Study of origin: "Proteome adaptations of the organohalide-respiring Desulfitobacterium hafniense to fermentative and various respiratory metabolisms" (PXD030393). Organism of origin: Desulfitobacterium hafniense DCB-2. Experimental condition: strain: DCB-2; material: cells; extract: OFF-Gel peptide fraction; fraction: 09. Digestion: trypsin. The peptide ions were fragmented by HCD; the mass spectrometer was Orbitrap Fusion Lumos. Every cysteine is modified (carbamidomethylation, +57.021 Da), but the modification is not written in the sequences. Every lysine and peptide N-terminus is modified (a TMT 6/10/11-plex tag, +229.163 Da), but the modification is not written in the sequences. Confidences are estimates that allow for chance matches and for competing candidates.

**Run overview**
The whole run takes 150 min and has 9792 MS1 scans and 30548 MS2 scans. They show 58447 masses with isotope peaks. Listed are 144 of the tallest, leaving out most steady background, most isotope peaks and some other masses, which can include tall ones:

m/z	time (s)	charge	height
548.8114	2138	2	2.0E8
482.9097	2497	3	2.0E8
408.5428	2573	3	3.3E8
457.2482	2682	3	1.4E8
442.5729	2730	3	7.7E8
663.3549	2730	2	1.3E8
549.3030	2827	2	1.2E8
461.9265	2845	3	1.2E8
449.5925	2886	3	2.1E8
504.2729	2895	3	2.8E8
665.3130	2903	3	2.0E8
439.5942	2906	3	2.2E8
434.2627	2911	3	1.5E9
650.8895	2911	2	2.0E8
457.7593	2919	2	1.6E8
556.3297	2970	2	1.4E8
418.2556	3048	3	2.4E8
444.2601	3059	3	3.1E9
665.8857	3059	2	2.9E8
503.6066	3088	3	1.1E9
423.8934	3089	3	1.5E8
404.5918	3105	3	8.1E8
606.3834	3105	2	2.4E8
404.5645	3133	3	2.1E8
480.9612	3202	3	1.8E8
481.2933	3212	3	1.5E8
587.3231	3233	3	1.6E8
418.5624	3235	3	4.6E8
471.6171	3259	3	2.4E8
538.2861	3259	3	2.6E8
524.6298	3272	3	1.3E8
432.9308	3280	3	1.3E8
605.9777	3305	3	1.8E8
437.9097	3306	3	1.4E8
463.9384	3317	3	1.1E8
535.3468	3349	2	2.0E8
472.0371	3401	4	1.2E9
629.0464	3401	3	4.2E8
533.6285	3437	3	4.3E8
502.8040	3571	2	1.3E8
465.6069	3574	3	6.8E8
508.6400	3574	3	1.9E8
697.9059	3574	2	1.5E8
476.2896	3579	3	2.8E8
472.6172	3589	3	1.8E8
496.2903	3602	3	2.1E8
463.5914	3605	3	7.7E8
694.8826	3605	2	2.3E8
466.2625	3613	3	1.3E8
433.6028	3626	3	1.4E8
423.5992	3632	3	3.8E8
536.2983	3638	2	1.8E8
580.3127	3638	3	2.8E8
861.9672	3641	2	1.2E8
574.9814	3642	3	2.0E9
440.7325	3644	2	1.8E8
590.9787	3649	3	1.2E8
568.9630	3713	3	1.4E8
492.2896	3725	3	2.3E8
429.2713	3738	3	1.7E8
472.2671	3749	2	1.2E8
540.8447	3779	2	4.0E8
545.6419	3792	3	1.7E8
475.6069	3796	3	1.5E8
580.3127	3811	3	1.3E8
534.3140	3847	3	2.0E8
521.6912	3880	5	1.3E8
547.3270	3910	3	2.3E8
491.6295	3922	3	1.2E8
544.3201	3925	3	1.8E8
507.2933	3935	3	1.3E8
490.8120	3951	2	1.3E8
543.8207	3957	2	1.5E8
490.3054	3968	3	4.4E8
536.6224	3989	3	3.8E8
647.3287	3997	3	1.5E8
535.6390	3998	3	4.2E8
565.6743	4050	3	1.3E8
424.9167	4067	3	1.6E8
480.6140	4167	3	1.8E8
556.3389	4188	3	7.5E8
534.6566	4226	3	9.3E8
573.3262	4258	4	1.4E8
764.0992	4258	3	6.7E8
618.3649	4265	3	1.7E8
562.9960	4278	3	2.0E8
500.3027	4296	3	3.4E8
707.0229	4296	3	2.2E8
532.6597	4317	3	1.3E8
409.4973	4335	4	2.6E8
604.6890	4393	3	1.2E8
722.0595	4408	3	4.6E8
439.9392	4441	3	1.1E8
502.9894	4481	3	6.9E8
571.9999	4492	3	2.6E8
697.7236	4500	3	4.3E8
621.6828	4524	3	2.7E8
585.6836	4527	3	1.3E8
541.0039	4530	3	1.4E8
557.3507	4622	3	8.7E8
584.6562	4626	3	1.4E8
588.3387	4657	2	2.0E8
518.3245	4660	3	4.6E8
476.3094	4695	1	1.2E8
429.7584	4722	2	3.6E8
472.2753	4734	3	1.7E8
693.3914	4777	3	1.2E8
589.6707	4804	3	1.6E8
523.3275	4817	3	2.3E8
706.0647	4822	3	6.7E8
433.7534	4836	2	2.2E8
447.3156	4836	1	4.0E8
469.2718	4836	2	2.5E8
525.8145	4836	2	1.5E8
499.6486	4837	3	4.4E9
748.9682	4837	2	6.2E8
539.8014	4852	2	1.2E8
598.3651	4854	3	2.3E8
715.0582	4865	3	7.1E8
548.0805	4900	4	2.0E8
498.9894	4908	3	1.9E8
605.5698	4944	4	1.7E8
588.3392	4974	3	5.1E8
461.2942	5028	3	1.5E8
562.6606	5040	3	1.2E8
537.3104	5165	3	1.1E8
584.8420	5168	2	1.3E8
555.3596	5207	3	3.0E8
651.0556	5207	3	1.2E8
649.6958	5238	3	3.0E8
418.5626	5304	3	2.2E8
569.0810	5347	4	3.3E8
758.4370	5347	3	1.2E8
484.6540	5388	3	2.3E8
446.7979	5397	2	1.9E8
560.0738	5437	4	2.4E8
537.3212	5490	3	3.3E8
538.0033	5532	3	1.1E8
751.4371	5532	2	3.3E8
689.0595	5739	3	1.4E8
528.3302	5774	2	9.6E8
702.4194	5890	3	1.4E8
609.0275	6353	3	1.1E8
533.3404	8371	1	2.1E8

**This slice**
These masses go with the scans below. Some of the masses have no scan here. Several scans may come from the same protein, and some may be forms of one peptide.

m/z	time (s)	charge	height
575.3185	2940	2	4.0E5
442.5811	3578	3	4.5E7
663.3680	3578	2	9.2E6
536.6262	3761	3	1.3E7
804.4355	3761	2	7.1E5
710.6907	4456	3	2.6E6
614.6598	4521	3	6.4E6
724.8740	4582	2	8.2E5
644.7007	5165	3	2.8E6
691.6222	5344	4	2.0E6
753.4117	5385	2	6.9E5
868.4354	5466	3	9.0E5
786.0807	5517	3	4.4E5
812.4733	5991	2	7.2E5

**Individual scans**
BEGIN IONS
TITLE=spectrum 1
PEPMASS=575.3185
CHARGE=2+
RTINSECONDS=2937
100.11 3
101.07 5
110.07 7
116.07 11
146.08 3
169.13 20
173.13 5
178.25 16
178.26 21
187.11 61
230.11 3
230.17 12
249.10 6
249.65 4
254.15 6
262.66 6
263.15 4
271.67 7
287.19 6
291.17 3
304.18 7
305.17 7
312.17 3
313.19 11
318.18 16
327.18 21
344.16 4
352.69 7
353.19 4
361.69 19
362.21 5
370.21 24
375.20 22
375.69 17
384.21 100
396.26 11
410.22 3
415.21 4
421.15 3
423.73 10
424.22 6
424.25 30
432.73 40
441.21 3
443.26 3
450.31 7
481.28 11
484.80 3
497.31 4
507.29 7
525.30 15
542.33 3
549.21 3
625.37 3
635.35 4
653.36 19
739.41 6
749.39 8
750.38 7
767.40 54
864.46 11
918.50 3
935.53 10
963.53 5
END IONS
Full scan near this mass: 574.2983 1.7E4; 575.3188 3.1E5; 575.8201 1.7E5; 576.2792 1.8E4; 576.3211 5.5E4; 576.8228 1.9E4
ID: GHTQNPVPA (very strong, 99%)
Protein: Metalloenzyme domain protein (Dhaf_0228, B8G0M7)
Peaks accounted for:
187.11 y2
287.19 b1
424.25 b2
525.30 b3
653.36 b4
327.18 b4++
767.40 b5
384.21 b5++
864.46 b6
432.73 b6++
963.53 b7
507.29 b3-H2O
635.35 b4-H2O
318.18 b4-H2O++
749.39 b5-H2O
750.38 b5-NH3
375.20 b5-H2O++
375.69 b5-NH3++
423.73 b6-H2O++
424.22 b6-NH3++
396.26 a2
497.31 a3
625.37 a4
739.41 a5
935.53 a7
230.11 internal TQ
344.16 internal TQN
441.21 internal TQNP
101.07 immonium Q
110.07 immonium H
230.17 whole tag

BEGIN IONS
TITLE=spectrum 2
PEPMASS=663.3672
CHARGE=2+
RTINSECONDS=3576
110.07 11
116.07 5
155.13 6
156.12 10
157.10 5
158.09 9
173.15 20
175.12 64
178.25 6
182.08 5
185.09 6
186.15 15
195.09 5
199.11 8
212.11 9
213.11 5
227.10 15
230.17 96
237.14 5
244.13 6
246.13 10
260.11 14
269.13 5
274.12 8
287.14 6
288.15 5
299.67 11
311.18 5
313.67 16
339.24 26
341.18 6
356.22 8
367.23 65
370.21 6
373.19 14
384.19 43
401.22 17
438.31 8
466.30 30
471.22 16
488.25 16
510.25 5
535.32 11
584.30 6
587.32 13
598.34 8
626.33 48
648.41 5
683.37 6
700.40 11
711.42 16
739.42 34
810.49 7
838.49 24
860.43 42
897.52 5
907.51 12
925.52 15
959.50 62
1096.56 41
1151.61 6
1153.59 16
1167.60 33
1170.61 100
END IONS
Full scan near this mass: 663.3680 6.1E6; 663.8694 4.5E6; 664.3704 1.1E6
ID: HVCIVSPER (very strong, 99%)
Protein: CO-methylating acetyl-CoA synthase (Dhaf_2797, B8FXA2)
Peaks accounted for:
175.12 y1
401.22 y3
488.25 y4
587.32 y5
700.40 y6
860.43 y7
959.50 y8
367.23 b1
466.30 b2
626.33 b3
739.42 b4
370.21 b4++
838.49 b5
925.52 b6
1151.61 b8
158.09 y1-NH3
287.14 y2-NH3
384.19 y3-NH3
471.22 y4-NH3
907.51 b6-H2O
339.24 a1
438.31 a2
598.34 a3
711.42 a4
810.49 a5
897.52 a6
157.10 internal SP-CO
185.09 internal SP
199.11 internal PE-CO
227.10 internal PE
246.13 internal CI-CO
260.11 internal VC
274.12 internal CI
373.19 internal VCI
110.07 immonium H
230.17 whole tag

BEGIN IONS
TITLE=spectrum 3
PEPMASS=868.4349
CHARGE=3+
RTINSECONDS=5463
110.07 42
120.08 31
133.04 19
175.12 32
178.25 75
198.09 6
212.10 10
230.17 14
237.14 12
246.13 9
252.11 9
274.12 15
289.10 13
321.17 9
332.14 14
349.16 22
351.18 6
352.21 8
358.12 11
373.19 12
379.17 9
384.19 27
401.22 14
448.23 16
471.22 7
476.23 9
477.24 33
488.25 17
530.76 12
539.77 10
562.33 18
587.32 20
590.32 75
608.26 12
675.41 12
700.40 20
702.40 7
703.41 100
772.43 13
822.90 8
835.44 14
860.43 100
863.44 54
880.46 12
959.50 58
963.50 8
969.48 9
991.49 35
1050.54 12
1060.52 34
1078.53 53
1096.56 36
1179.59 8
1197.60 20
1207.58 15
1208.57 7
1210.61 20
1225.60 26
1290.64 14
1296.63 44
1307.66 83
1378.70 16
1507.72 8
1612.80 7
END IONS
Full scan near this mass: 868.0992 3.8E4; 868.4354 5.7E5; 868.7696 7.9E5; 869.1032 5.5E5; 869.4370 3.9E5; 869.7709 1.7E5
Compared with scan 2, the neutral mass is about 1277.56 Da heavier. Shared peaks include that scan's y1, y3, y4, y5, y6, y7 and y8.
ID: SCLLCQSFAPNHVCIVSPER (very strong, 99%)
Protein: CO-methylating acetyl-CoA synthase (Dhaf_2797, B8FXA2)
Peaks accounted for:
175.12 y1
401.22 y3
488.25 y4
587.32 y5
700.40 y6
860.43 y7
959.50 y8
1096.56 y9
1210.61 y10
1307.66 y11
1378.70 y12
1612.80 y14
477.24 b2
590.32 b3
703.41 b4
863.44 b5
991.49 b6
1078.53 b7
1225.60 b8
1296.63 b9
1507.72 b11
822.90 b12++
384.19 y3-NH3
471.22 y4-NH3
1290.64 y11-NH3
1060.52 b7-H2O
1207.58 b8-H2O
1208.57 b8-NH3
562.33 a3
675.41 a4
835.44 a5
963.50 a6
1050.54 a7
1197.60 a8
212.10 internal PN
237.14 internal HV
246.13 internal CL-CO
252.11 internal NH
274.12 internal CL
289.10 internal CQ
349.16 internal PNH
351.18 internal NHV
373.19 internal VCI
448.23 internal PNHV
608.26 internal PNHVC
110.07 immonium H
120.08 immonium F
133.04 immonium C(cam)
230.17 whole tag

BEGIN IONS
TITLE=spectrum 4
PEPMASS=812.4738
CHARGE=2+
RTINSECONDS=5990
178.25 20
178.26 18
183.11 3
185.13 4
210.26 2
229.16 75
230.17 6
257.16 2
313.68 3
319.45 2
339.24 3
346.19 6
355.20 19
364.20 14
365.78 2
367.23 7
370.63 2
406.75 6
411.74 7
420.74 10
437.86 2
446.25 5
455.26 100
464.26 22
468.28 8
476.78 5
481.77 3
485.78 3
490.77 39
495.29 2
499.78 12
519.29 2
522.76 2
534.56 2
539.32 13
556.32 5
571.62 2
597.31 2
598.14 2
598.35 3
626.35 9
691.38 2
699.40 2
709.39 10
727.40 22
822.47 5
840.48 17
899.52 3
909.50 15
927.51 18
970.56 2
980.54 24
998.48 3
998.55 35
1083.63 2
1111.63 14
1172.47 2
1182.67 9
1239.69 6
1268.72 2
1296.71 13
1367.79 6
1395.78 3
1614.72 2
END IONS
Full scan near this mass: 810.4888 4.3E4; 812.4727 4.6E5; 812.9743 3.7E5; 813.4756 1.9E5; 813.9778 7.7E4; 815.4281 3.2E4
ID: HTASTLSALAGGVPL (very strong, 99%)
Protein: Metalloenzyme domain protein (Dhaf_0228, B8G0M7)
Peaks accounted for:
229.16 y2
367.23 b1
468.28 b2
539.32 b3
626.35 b4
727.40 b5
840.48 b6
927.51 b7
464.26 b7++
998.55 b8
499.78 b8++
1111.63 b9
556.32 b9++
1182.67 b10
1239.69 b11
1296.71 b12
1395.78 b13
709.39 b5-H2O
822.47 b6-H2O
909.50 b7-H2O
455.26 b7-H2O++
980.54 b8-H2O
490.77 b8-H2O++
339.24 a1
598.35 a4
699.40 a5
899.52 a7
970.56 a8
1083.63 a9
1268.72 a12
1367.79 a13
185.13 internal AL
230.17 whole tag

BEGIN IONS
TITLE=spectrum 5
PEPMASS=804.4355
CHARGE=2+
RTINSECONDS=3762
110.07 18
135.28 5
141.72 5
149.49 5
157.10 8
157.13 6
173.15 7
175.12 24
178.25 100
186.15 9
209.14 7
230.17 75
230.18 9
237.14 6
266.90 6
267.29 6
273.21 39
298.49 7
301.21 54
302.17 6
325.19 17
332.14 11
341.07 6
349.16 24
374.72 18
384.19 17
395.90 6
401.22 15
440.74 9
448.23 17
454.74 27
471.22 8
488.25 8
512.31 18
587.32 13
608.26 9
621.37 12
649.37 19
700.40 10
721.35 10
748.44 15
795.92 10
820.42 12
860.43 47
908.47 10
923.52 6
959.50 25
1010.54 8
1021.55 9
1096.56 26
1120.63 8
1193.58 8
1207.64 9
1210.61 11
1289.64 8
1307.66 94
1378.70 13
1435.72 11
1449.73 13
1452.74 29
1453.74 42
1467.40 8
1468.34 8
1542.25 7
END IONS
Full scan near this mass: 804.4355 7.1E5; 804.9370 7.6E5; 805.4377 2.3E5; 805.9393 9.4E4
Compared with scan 2, the neutral mass is about 282.14 Da heavier. Shared peaks include scan 2's y1, y3, y4, y5, y6, y7 and y8. Moved by the same mass: that scan's b1 to 649.37 (b4 here), b2 to 748.44 (b5 here), b3 to 908.47 (b6 here), b4 to 1021.55 (b7 here), b5 to 1120.63 (b8 here).
ID: APNHVCIVSPER (very strong, 99%)
Protein: CO-methylating acetyl-CoA synthase (Dhaf_2797, B8FXA2)
Peaks accounted for:
175.12 y1
401.22 y3
488.25 y4
587.32 y5
700.40 y6
860.43 y7
959.50 y8
1096.56 y9
1210.61 y10
1307.66 y11
301.21 b1
512.31 b3
649.37 b4
748.44 b5
908.47 b6
454.74 b6++
1021.55 b7
1120.63 b8
1207.64 b9
384.19 y3-NH3
471.22 y4-NH3
1193.58 y10-NH3
1289.64 y11-H2O
273.21 a1
621.37 a4
795.92 p-NH3++
209.14 internal HV-CO
237.14 internal HV
349.16 internal PNH
448.23 internal PNHV
608.26 internal PNHVC
721.35 internal PNHVCI
110.07 immonium H
230.17 whole tag

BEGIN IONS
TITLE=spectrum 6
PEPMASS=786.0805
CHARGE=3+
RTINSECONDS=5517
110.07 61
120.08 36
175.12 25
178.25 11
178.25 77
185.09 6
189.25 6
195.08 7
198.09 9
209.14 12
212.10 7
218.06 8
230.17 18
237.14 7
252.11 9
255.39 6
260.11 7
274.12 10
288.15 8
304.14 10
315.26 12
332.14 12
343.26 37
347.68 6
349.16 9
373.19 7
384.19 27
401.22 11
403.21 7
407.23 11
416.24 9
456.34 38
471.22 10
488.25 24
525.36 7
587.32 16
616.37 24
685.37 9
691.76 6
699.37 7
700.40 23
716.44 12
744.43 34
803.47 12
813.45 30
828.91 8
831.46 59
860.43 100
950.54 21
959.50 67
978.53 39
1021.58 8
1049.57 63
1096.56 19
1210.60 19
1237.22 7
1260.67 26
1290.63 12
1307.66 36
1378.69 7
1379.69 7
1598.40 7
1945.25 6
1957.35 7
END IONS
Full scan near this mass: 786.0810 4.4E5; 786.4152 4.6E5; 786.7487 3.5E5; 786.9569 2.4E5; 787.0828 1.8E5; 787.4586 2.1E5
Relative to scan 3, this peptide measures about 247.06 Da lighter. The peaks in common include that scan's y5, y6, y7, y8, y9, y10, y11 and y12. Moved by the same mass: scan 3's b3 to 343.26 (b1 here), b4 to 456.34 (b2 here), b5 to 616.37 (b3 here), b6 to 744.43 (b4 here), b7 to 831.46 (b5 here).
ID: LLCQSFAPNHVCIVSPER (very strong, 99%)
Protein: CO-methylating acetyl-CoA synthase (Dhaf_2797, B8FXA2)
Peaks accounted for:
175.12 y1
401.22 y3
488.25 y4
587.32 y5
700.40 y6
860.43 y7
959.50 y8
1096.56 y9
1210.60 y10
1307.66 y11
1378.69 y12
343.26 b1
456.34 b2
616.37 b3
744.43 b4
831.46 b5
978.53 b6
1049.57 b7
1260.67 b9
699.37 b10++
828.91 b12++
384.19 y3-NH3
471.22 y4-NH3
1290.63 y11-NH3
813.45 b5-H2O
315.26 a1
716.44 a4
803.47 a5
950.54 a6
1021.58 a7
185.09 internal SP
209.14 internal HV-CO
212.10 internal PN
237.14 internal HV
252.11 internal NH
260.11 internal VC
274.12 internal LC
349.16 internal PNH
373.19 internal VCI
110.07 immonium H
120.08 immonium F
230.17 whole tag
1379.69 y12 isotope

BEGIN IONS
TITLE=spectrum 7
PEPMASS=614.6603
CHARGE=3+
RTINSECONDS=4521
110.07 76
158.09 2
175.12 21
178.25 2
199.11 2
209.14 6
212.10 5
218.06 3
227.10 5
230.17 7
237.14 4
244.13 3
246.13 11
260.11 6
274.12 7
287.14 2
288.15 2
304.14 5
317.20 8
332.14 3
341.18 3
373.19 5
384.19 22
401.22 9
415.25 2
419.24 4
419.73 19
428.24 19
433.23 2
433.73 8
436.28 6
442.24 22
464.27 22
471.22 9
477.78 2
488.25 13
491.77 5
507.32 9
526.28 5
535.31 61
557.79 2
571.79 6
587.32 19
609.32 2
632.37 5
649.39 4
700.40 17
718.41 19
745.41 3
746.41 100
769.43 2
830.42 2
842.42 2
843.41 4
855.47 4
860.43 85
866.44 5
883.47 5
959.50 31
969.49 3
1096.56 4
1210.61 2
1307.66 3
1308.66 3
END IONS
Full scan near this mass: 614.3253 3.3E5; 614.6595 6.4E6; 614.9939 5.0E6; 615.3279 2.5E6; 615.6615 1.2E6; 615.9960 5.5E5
Relative to scan 5, this peptide measures about 234.10 Da heavier. Shared peaks include scan 5's y4, y5, y6, y7, y8, y9, y10 and y11. Moved by the same mass, divided by the ion's charge: scan 5's b1 to 535.31 (b3 here), b3 to 746.41 (b5 here), b4 to 883.47 (b6 here), b6++ to 571.79 (b8++ here).
ID: SFAPNHVCIVSPER (very strong, 99%)
Protein: CO-methylating acetyl-CoA synthase (Dhaf_2797, B8FXA2)
Peaks accounted for:
175.12 y1
401.22 y3
488.25 y4
587.32 y5
700.40 y6
860.43 y7
959.50 y8
1096.56 y9
1210.61 y10
1307.66 y11
317.20 b1
464.27 b2
535.31 b3
632.37 b4
746.41 b5
883.47 b6
442.24 b6++
491.77 b7++
571.79 b8++
158.09 y1-NH3
287.14 y2-NH3
384.19 y3-NH3
471.22 y4-NH3
842.42 y7-H2O
843.41 y7-NH3
866.44 b6-NH3
433.23 b6-H2O++
433.73 b6-NH3++
436.28 a2
507.32 a3
718.41 a5
855.47 a6
199.11 internal PE-CO
209.14 internal HV-CO
212.10 internal PN
227.10 internal PE
237.14 internal HV
246.13 internal CI-CO
260.11 internal VC
274.12 internal CI
373.19 internal VCI
110.07 immonium H
230.17 whole tag
1308.66 y11 isotope

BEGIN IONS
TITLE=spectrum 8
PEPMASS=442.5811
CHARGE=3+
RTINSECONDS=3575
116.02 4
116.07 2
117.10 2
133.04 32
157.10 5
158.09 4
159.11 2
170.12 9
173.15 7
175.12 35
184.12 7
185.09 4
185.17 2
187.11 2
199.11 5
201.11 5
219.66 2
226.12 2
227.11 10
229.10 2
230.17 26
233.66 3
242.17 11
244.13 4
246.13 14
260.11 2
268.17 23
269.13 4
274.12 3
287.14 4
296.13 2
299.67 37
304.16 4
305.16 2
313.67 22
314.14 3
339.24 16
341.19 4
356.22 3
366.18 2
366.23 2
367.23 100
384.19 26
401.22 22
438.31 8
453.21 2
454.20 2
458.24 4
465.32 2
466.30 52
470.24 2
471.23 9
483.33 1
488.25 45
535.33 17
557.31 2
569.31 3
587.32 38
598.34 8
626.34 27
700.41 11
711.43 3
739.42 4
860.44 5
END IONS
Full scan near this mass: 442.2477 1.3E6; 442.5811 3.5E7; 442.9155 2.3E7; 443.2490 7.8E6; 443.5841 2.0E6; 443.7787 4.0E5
Same neutral mass as scan 2, at another charge and at about the same time. Recurring here: scan 2's b3, b4, y1, y3, y4, y5, y6 and y7.
ID: HVCIVSPER (very strong, 99%)
Protein: CO-methylating acetyl-CoA synthase (Dhaf_2797, B8FXA2)
Peaks accounted for:
175.12 y1
304.16 y2
401.22 y3
201.11 y3++
488.25 y4
587.32 y5
700.41 y6
860.44 y7
367.23 b1
184.12 b1++
466.30 b2
233.66 b2++
626.34 b3
313.67 b3++
739.42 b4
158.09 y1-NH3
287.14 y2-NH3
384.19 y3-NH3
470.24 y4-H2O
471.23 y4-NH3
569.31 y5-H2O
339.24 a1
438.31 a2
598.34 a3
711.43 a4
157.10 internal SP-CO
159.11 internal VS-CO
185.09 internal SP
187.11 internal VS
199.11 internal PE-CO
227.11 internal PE
246.13 internal CI-CO
260.11 internal VC
274.12 internal CI
296.13 internal SPE-H2O
314.14 internal SPE
133.04 immonium C(cam)
230.17 whole tag

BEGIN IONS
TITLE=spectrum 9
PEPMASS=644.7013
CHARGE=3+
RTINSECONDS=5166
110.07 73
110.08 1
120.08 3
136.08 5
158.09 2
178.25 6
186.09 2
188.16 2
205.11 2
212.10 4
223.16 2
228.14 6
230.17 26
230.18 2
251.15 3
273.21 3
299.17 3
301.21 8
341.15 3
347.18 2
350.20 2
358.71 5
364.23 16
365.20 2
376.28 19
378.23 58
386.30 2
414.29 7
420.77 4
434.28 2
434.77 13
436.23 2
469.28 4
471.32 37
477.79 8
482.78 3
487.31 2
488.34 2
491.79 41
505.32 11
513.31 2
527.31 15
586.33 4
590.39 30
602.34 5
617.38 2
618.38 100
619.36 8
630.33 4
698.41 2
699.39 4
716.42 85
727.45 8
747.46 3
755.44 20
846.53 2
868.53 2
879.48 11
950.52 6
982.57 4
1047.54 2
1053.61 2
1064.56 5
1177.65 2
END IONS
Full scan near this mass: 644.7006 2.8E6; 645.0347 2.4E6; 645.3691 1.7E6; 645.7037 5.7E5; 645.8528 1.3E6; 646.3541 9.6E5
ID: ALGFHLNAYPNEK (very strong, 99%)
Protein: Metalloenzyme domain protein (Dhaf_0228, B8G0M7)
Peaks accounted for:
376.28 y1
505.32 y2
619.36 y3
716.42 y4
358.71 y4++
879.48 y5
950.52 y6
1064.56 y7
1177.65 y8
301.21 b1
414.29 b2
471.32 b3
618.38 b4
755.44 b5
378.23 b5++
868.53 b6
434.77 b6++
982.57 b7
491.79 b7++
1053.61 b8
527.31 b8++
487.31 y2-H2O
602.34 y3-NH3
698.41 y4-H2O
699.39 y4-NH3
350.20 y4-NH3++
1047.54 y7-NH3
482.78 b7-H2O++
273.21 a1
386.30 a2
590.39 a4
727.45 a5
158.09 internal NA-CO
186.09 internal NA
212.10 internal PN
223.16 internal HL-CO
228.14 internal LN
251.15 internal HL
299.17 internal LNA
341.15 internal PNE
365.20 internal HLN
436.23 internal HLNA
110.07 immonium H
120.08 immonium F
136.08 immonium Y
230.17 whole tag

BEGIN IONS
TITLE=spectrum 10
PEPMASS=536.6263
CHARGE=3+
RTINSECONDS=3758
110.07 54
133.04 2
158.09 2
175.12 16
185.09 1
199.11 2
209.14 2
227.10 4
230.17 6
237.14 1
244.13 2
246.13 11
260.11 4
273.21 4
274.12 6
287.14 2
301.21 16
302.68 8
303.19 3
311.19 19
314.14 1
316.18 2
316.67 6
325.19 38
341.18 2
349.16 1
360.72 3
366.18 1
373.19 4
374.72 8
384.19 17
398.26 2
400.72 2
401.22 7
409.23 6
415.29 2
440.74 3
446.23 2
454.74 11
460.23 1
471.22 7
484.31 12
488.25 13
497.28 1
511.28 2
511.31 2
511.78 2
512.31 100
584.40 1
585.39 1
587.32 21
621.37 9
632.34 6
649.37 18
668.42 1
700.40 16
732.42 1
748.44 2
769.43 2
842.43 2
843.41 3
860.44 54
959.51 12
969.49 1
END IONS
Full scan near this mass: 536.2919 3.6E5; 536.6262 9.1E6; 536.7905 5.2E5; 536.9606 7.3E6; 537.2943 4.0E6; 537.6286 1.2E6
The same neutral mass as scan 5, in a different charge state and at about the same time. Recurring here: that scan's b6++, y1, y3, y4, y5, y6, y7 and y8.
ID: APNHVCIVSPER (very strong, 99%)
Protein: CO-methylating acetyl-CoA synthase (Dhaf_2797, B8FXA2)
Peaks accounted for:
175.12 y1
401.22 y3
488.25 y4
587.32 y5
700.40 y6
860.44 y7
959.51 y8
301.21 b1
398.26 b2
512.31 b3
649.37 b4
325.19 b4++
748.44 b5
374.72 b5++
454.74 b6++
511.28 b7++
158.09 y1-NH3
287.14 y2-NH3
384.19 y3-NH3
471.22 y4-NH3
842.43 y7-H2O
843.41 y7-NH3
632.34 b4-NH3
316.18 b4-H2O++
316.67 b4-NH3++
446.23 b6-NH3++
273.21 a1
484.31 a3
621.37 a4
185.09 internal SP
199.11 internal PE-CO
209.14 internal HV-CO
227.10 internal PE
237.14 internal HV
246.13 internal CI-CO
260.11 internal VC
274.12 internal CI
314.14 internal SPE
349.16 internal PNH
373.19 internal VCI
460.23 internal CIVS
110.07 immonium H
133.04 immonium C(cam)
230.17 whole tag
511.78 b7++ isotope

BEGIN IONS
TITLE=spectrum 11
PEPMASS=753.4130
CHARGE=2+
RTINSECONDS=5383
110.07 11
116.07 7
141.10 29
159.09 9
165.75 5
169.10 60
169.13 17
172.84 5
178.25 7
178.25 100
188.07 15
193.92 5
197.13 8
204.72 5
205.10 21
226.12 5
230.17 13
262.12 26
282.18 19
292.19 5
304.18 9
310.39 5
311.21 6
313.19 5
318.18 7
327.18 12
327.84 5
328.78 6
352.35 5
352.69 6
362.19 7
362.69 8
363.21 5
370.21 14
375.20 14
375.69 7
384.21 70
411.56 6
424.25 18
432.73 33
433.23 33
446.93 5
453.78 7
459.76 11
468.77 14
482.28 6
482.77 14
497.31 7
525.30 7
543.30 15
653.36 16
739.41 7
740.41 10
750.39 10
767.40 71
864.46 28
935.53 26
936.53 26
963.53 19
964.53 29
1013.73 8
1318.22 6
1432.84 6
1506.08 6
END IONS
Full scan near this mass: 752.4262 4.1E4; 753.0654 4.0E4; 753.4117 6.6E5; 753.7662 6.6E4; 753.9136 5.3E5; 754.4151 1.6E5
Compared with scan 1, this peptide measures about 356.19 Da heavier. Recurring here: scan 1's b2, b3, b4, b5, b6, b6++ and b7. Shifted by that mass: scan 1's y2 to 543.30 (y5 here).
ID: GHTQNPVPALGW (very strong, 99%)
Protein: Metalloenzyme domain protein (Dhaf_0228, B8G0M7)
Peaks accounted for:
205.10 y1
262.12 y2
375.20 y3
543.30 y5
424.25 b2
525.30 b3
653.36 b4
767.40 b5
864.46 b6
432.73 b6++
963.53 b7
497.31 a3
739.41 a5
935.53 a7
282.18 internal PAL
110.07 immonium H
159.09 immonium W
230.17 whole tag
433.23 b6++ isotope
936.53 a7 isotope

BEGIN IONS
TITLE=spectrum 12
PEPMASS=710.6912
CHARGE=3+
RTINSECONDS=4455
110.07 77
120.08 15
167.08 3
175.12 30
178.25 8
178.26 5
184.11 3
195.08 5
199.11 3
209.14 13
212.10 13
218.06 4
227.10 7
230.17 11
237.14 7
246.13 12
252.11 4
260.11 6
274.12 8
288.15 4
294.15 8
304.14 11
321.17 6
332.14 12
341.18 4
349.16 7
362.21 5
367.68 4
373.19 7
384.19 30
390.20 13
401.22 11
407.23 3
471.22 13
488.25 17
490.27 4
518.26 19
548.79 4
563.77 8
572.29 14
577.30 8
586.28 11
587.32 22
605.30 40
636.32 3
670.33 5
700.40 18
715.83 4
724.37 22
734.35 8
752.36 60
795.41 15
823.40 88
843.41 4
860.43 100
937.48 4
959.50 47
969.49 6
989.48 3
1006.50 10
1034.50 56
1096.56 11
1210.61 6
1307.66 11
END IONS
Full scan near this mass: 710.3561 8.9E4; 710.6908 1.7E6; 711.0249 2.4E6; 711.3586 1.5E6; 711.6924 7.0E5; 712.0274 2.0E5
Against scan 6, this peptide measures about 226.17 Da lighter. Recurring here: that scan's y4, y5, y6, y7, y8, y9, y10 and y11. Shifted by that mass: scan 6's b3 to 390.20 (b1 here), b4 to 518.26 (b2 here), b5 to 605.30 (b3 here), b6 to 752.36 (b4 here), b7 to 823.40 (b5 here).
ID: CQSFAPNHVCIVSPER (very strong, 99%)
Protein: CO-methylating acetyl-CoA synthase (Dhaf_2797, B8FXA2)
Peaks accounted for:
175.12 y1
401.22 y3
488.25 y4
587.32 y5
700.40 y6
860.43 y7
959.50 y8
1096.56 y9
548.79 y9++
1210.61 y10
1307.66 y11
390.20 b1
518.26 b2
605.30 b3
752.36 b4
823.40 b5
1034.50 b7
586.28 b8++
715.83 b10++
384.19 y3-NH3
471.22 y4-NH3
843.41 y7-NH3
734.35 b4-H2O
362.21 a1
490.27 a2
577.30 a3
724.37 a4
795.41 a5
1006.50 a7
184.11 internal PN-CO
199.11 internal PE-CO
209.14 internal HV-CO
212.10 internal PN
227.10 internal PE
237.14 internal HV
246.13 internal CI-CO
252.11 internal NH
260.11 internal VC
274.12 internal CI
349.16 internal PNH
373.19 internal VCI
110.07 immonium H
120.08 immonium F
230.17 whole tag

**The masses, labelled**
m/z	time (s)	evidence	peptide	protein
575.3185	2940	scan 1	GHTQNPVPA	Metalloenzyme domain protein (B8G0M7)
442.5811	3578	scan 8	HVCIVSPER	CO-methylating acetyl-CoA synthase (B8FXA2)
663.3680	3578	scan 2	HVCIVSPER	CO-methylating acetyl-CoA synthase (B8FXA2)
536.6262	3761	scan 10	APNHVCIVSPER	CO-methylating acetyl-CoA synthase (B8FXA2)
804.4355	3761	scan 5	APNHVCIVSPER	CO-methylating acetyl-CoA synthase (B8FXA2)
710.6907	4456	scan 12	CQSFAPNHVCIVSPER	CO-methylating acetyl-CoA synthase (B8FXA2)
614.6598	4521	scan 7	SFAPNHVCIVSPER	CO-methylating acetyl-CoA synthase (B8FXA2)
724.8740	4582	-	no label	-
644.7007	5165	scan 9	ALGFHLNAYPNEK	Metalloenzyme domain protein (B8G0M7)
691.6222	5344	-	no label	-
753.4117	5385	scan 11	GHTQNPVPALGW	Metalloenzyme domain protein (B8G0M7)
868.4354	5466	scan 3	SCLLCQSFAPNHVCIVSPER	CO-methylating acetyl-CoA synthase (B8FXA2)
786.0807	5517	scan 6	LLCQSFAPNHVCIVSPER	CO-methylating acetyl-CoA synthase (B8FXA2)
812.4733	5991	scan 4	HTASTLSALAGGVPL	Metalloenzyme domain protein (B8G0M7)

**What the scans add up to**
- Scans 1, 4, 9 and 11: 4 peptides of Metalloenzyme domain protein (Dhaf_0228, B8G0M7). These scans cover residues 83-95, 137-151 and 263-274 of its 304 residues.
- Scans 2, 3, 5, 6, 7, 8, 10 and 12: 6 peptides of CO-methylating acetyl-CoA synthase (Dhaf_2797, B8FXA2). These scans cover residues 502-521 of its 726 residues.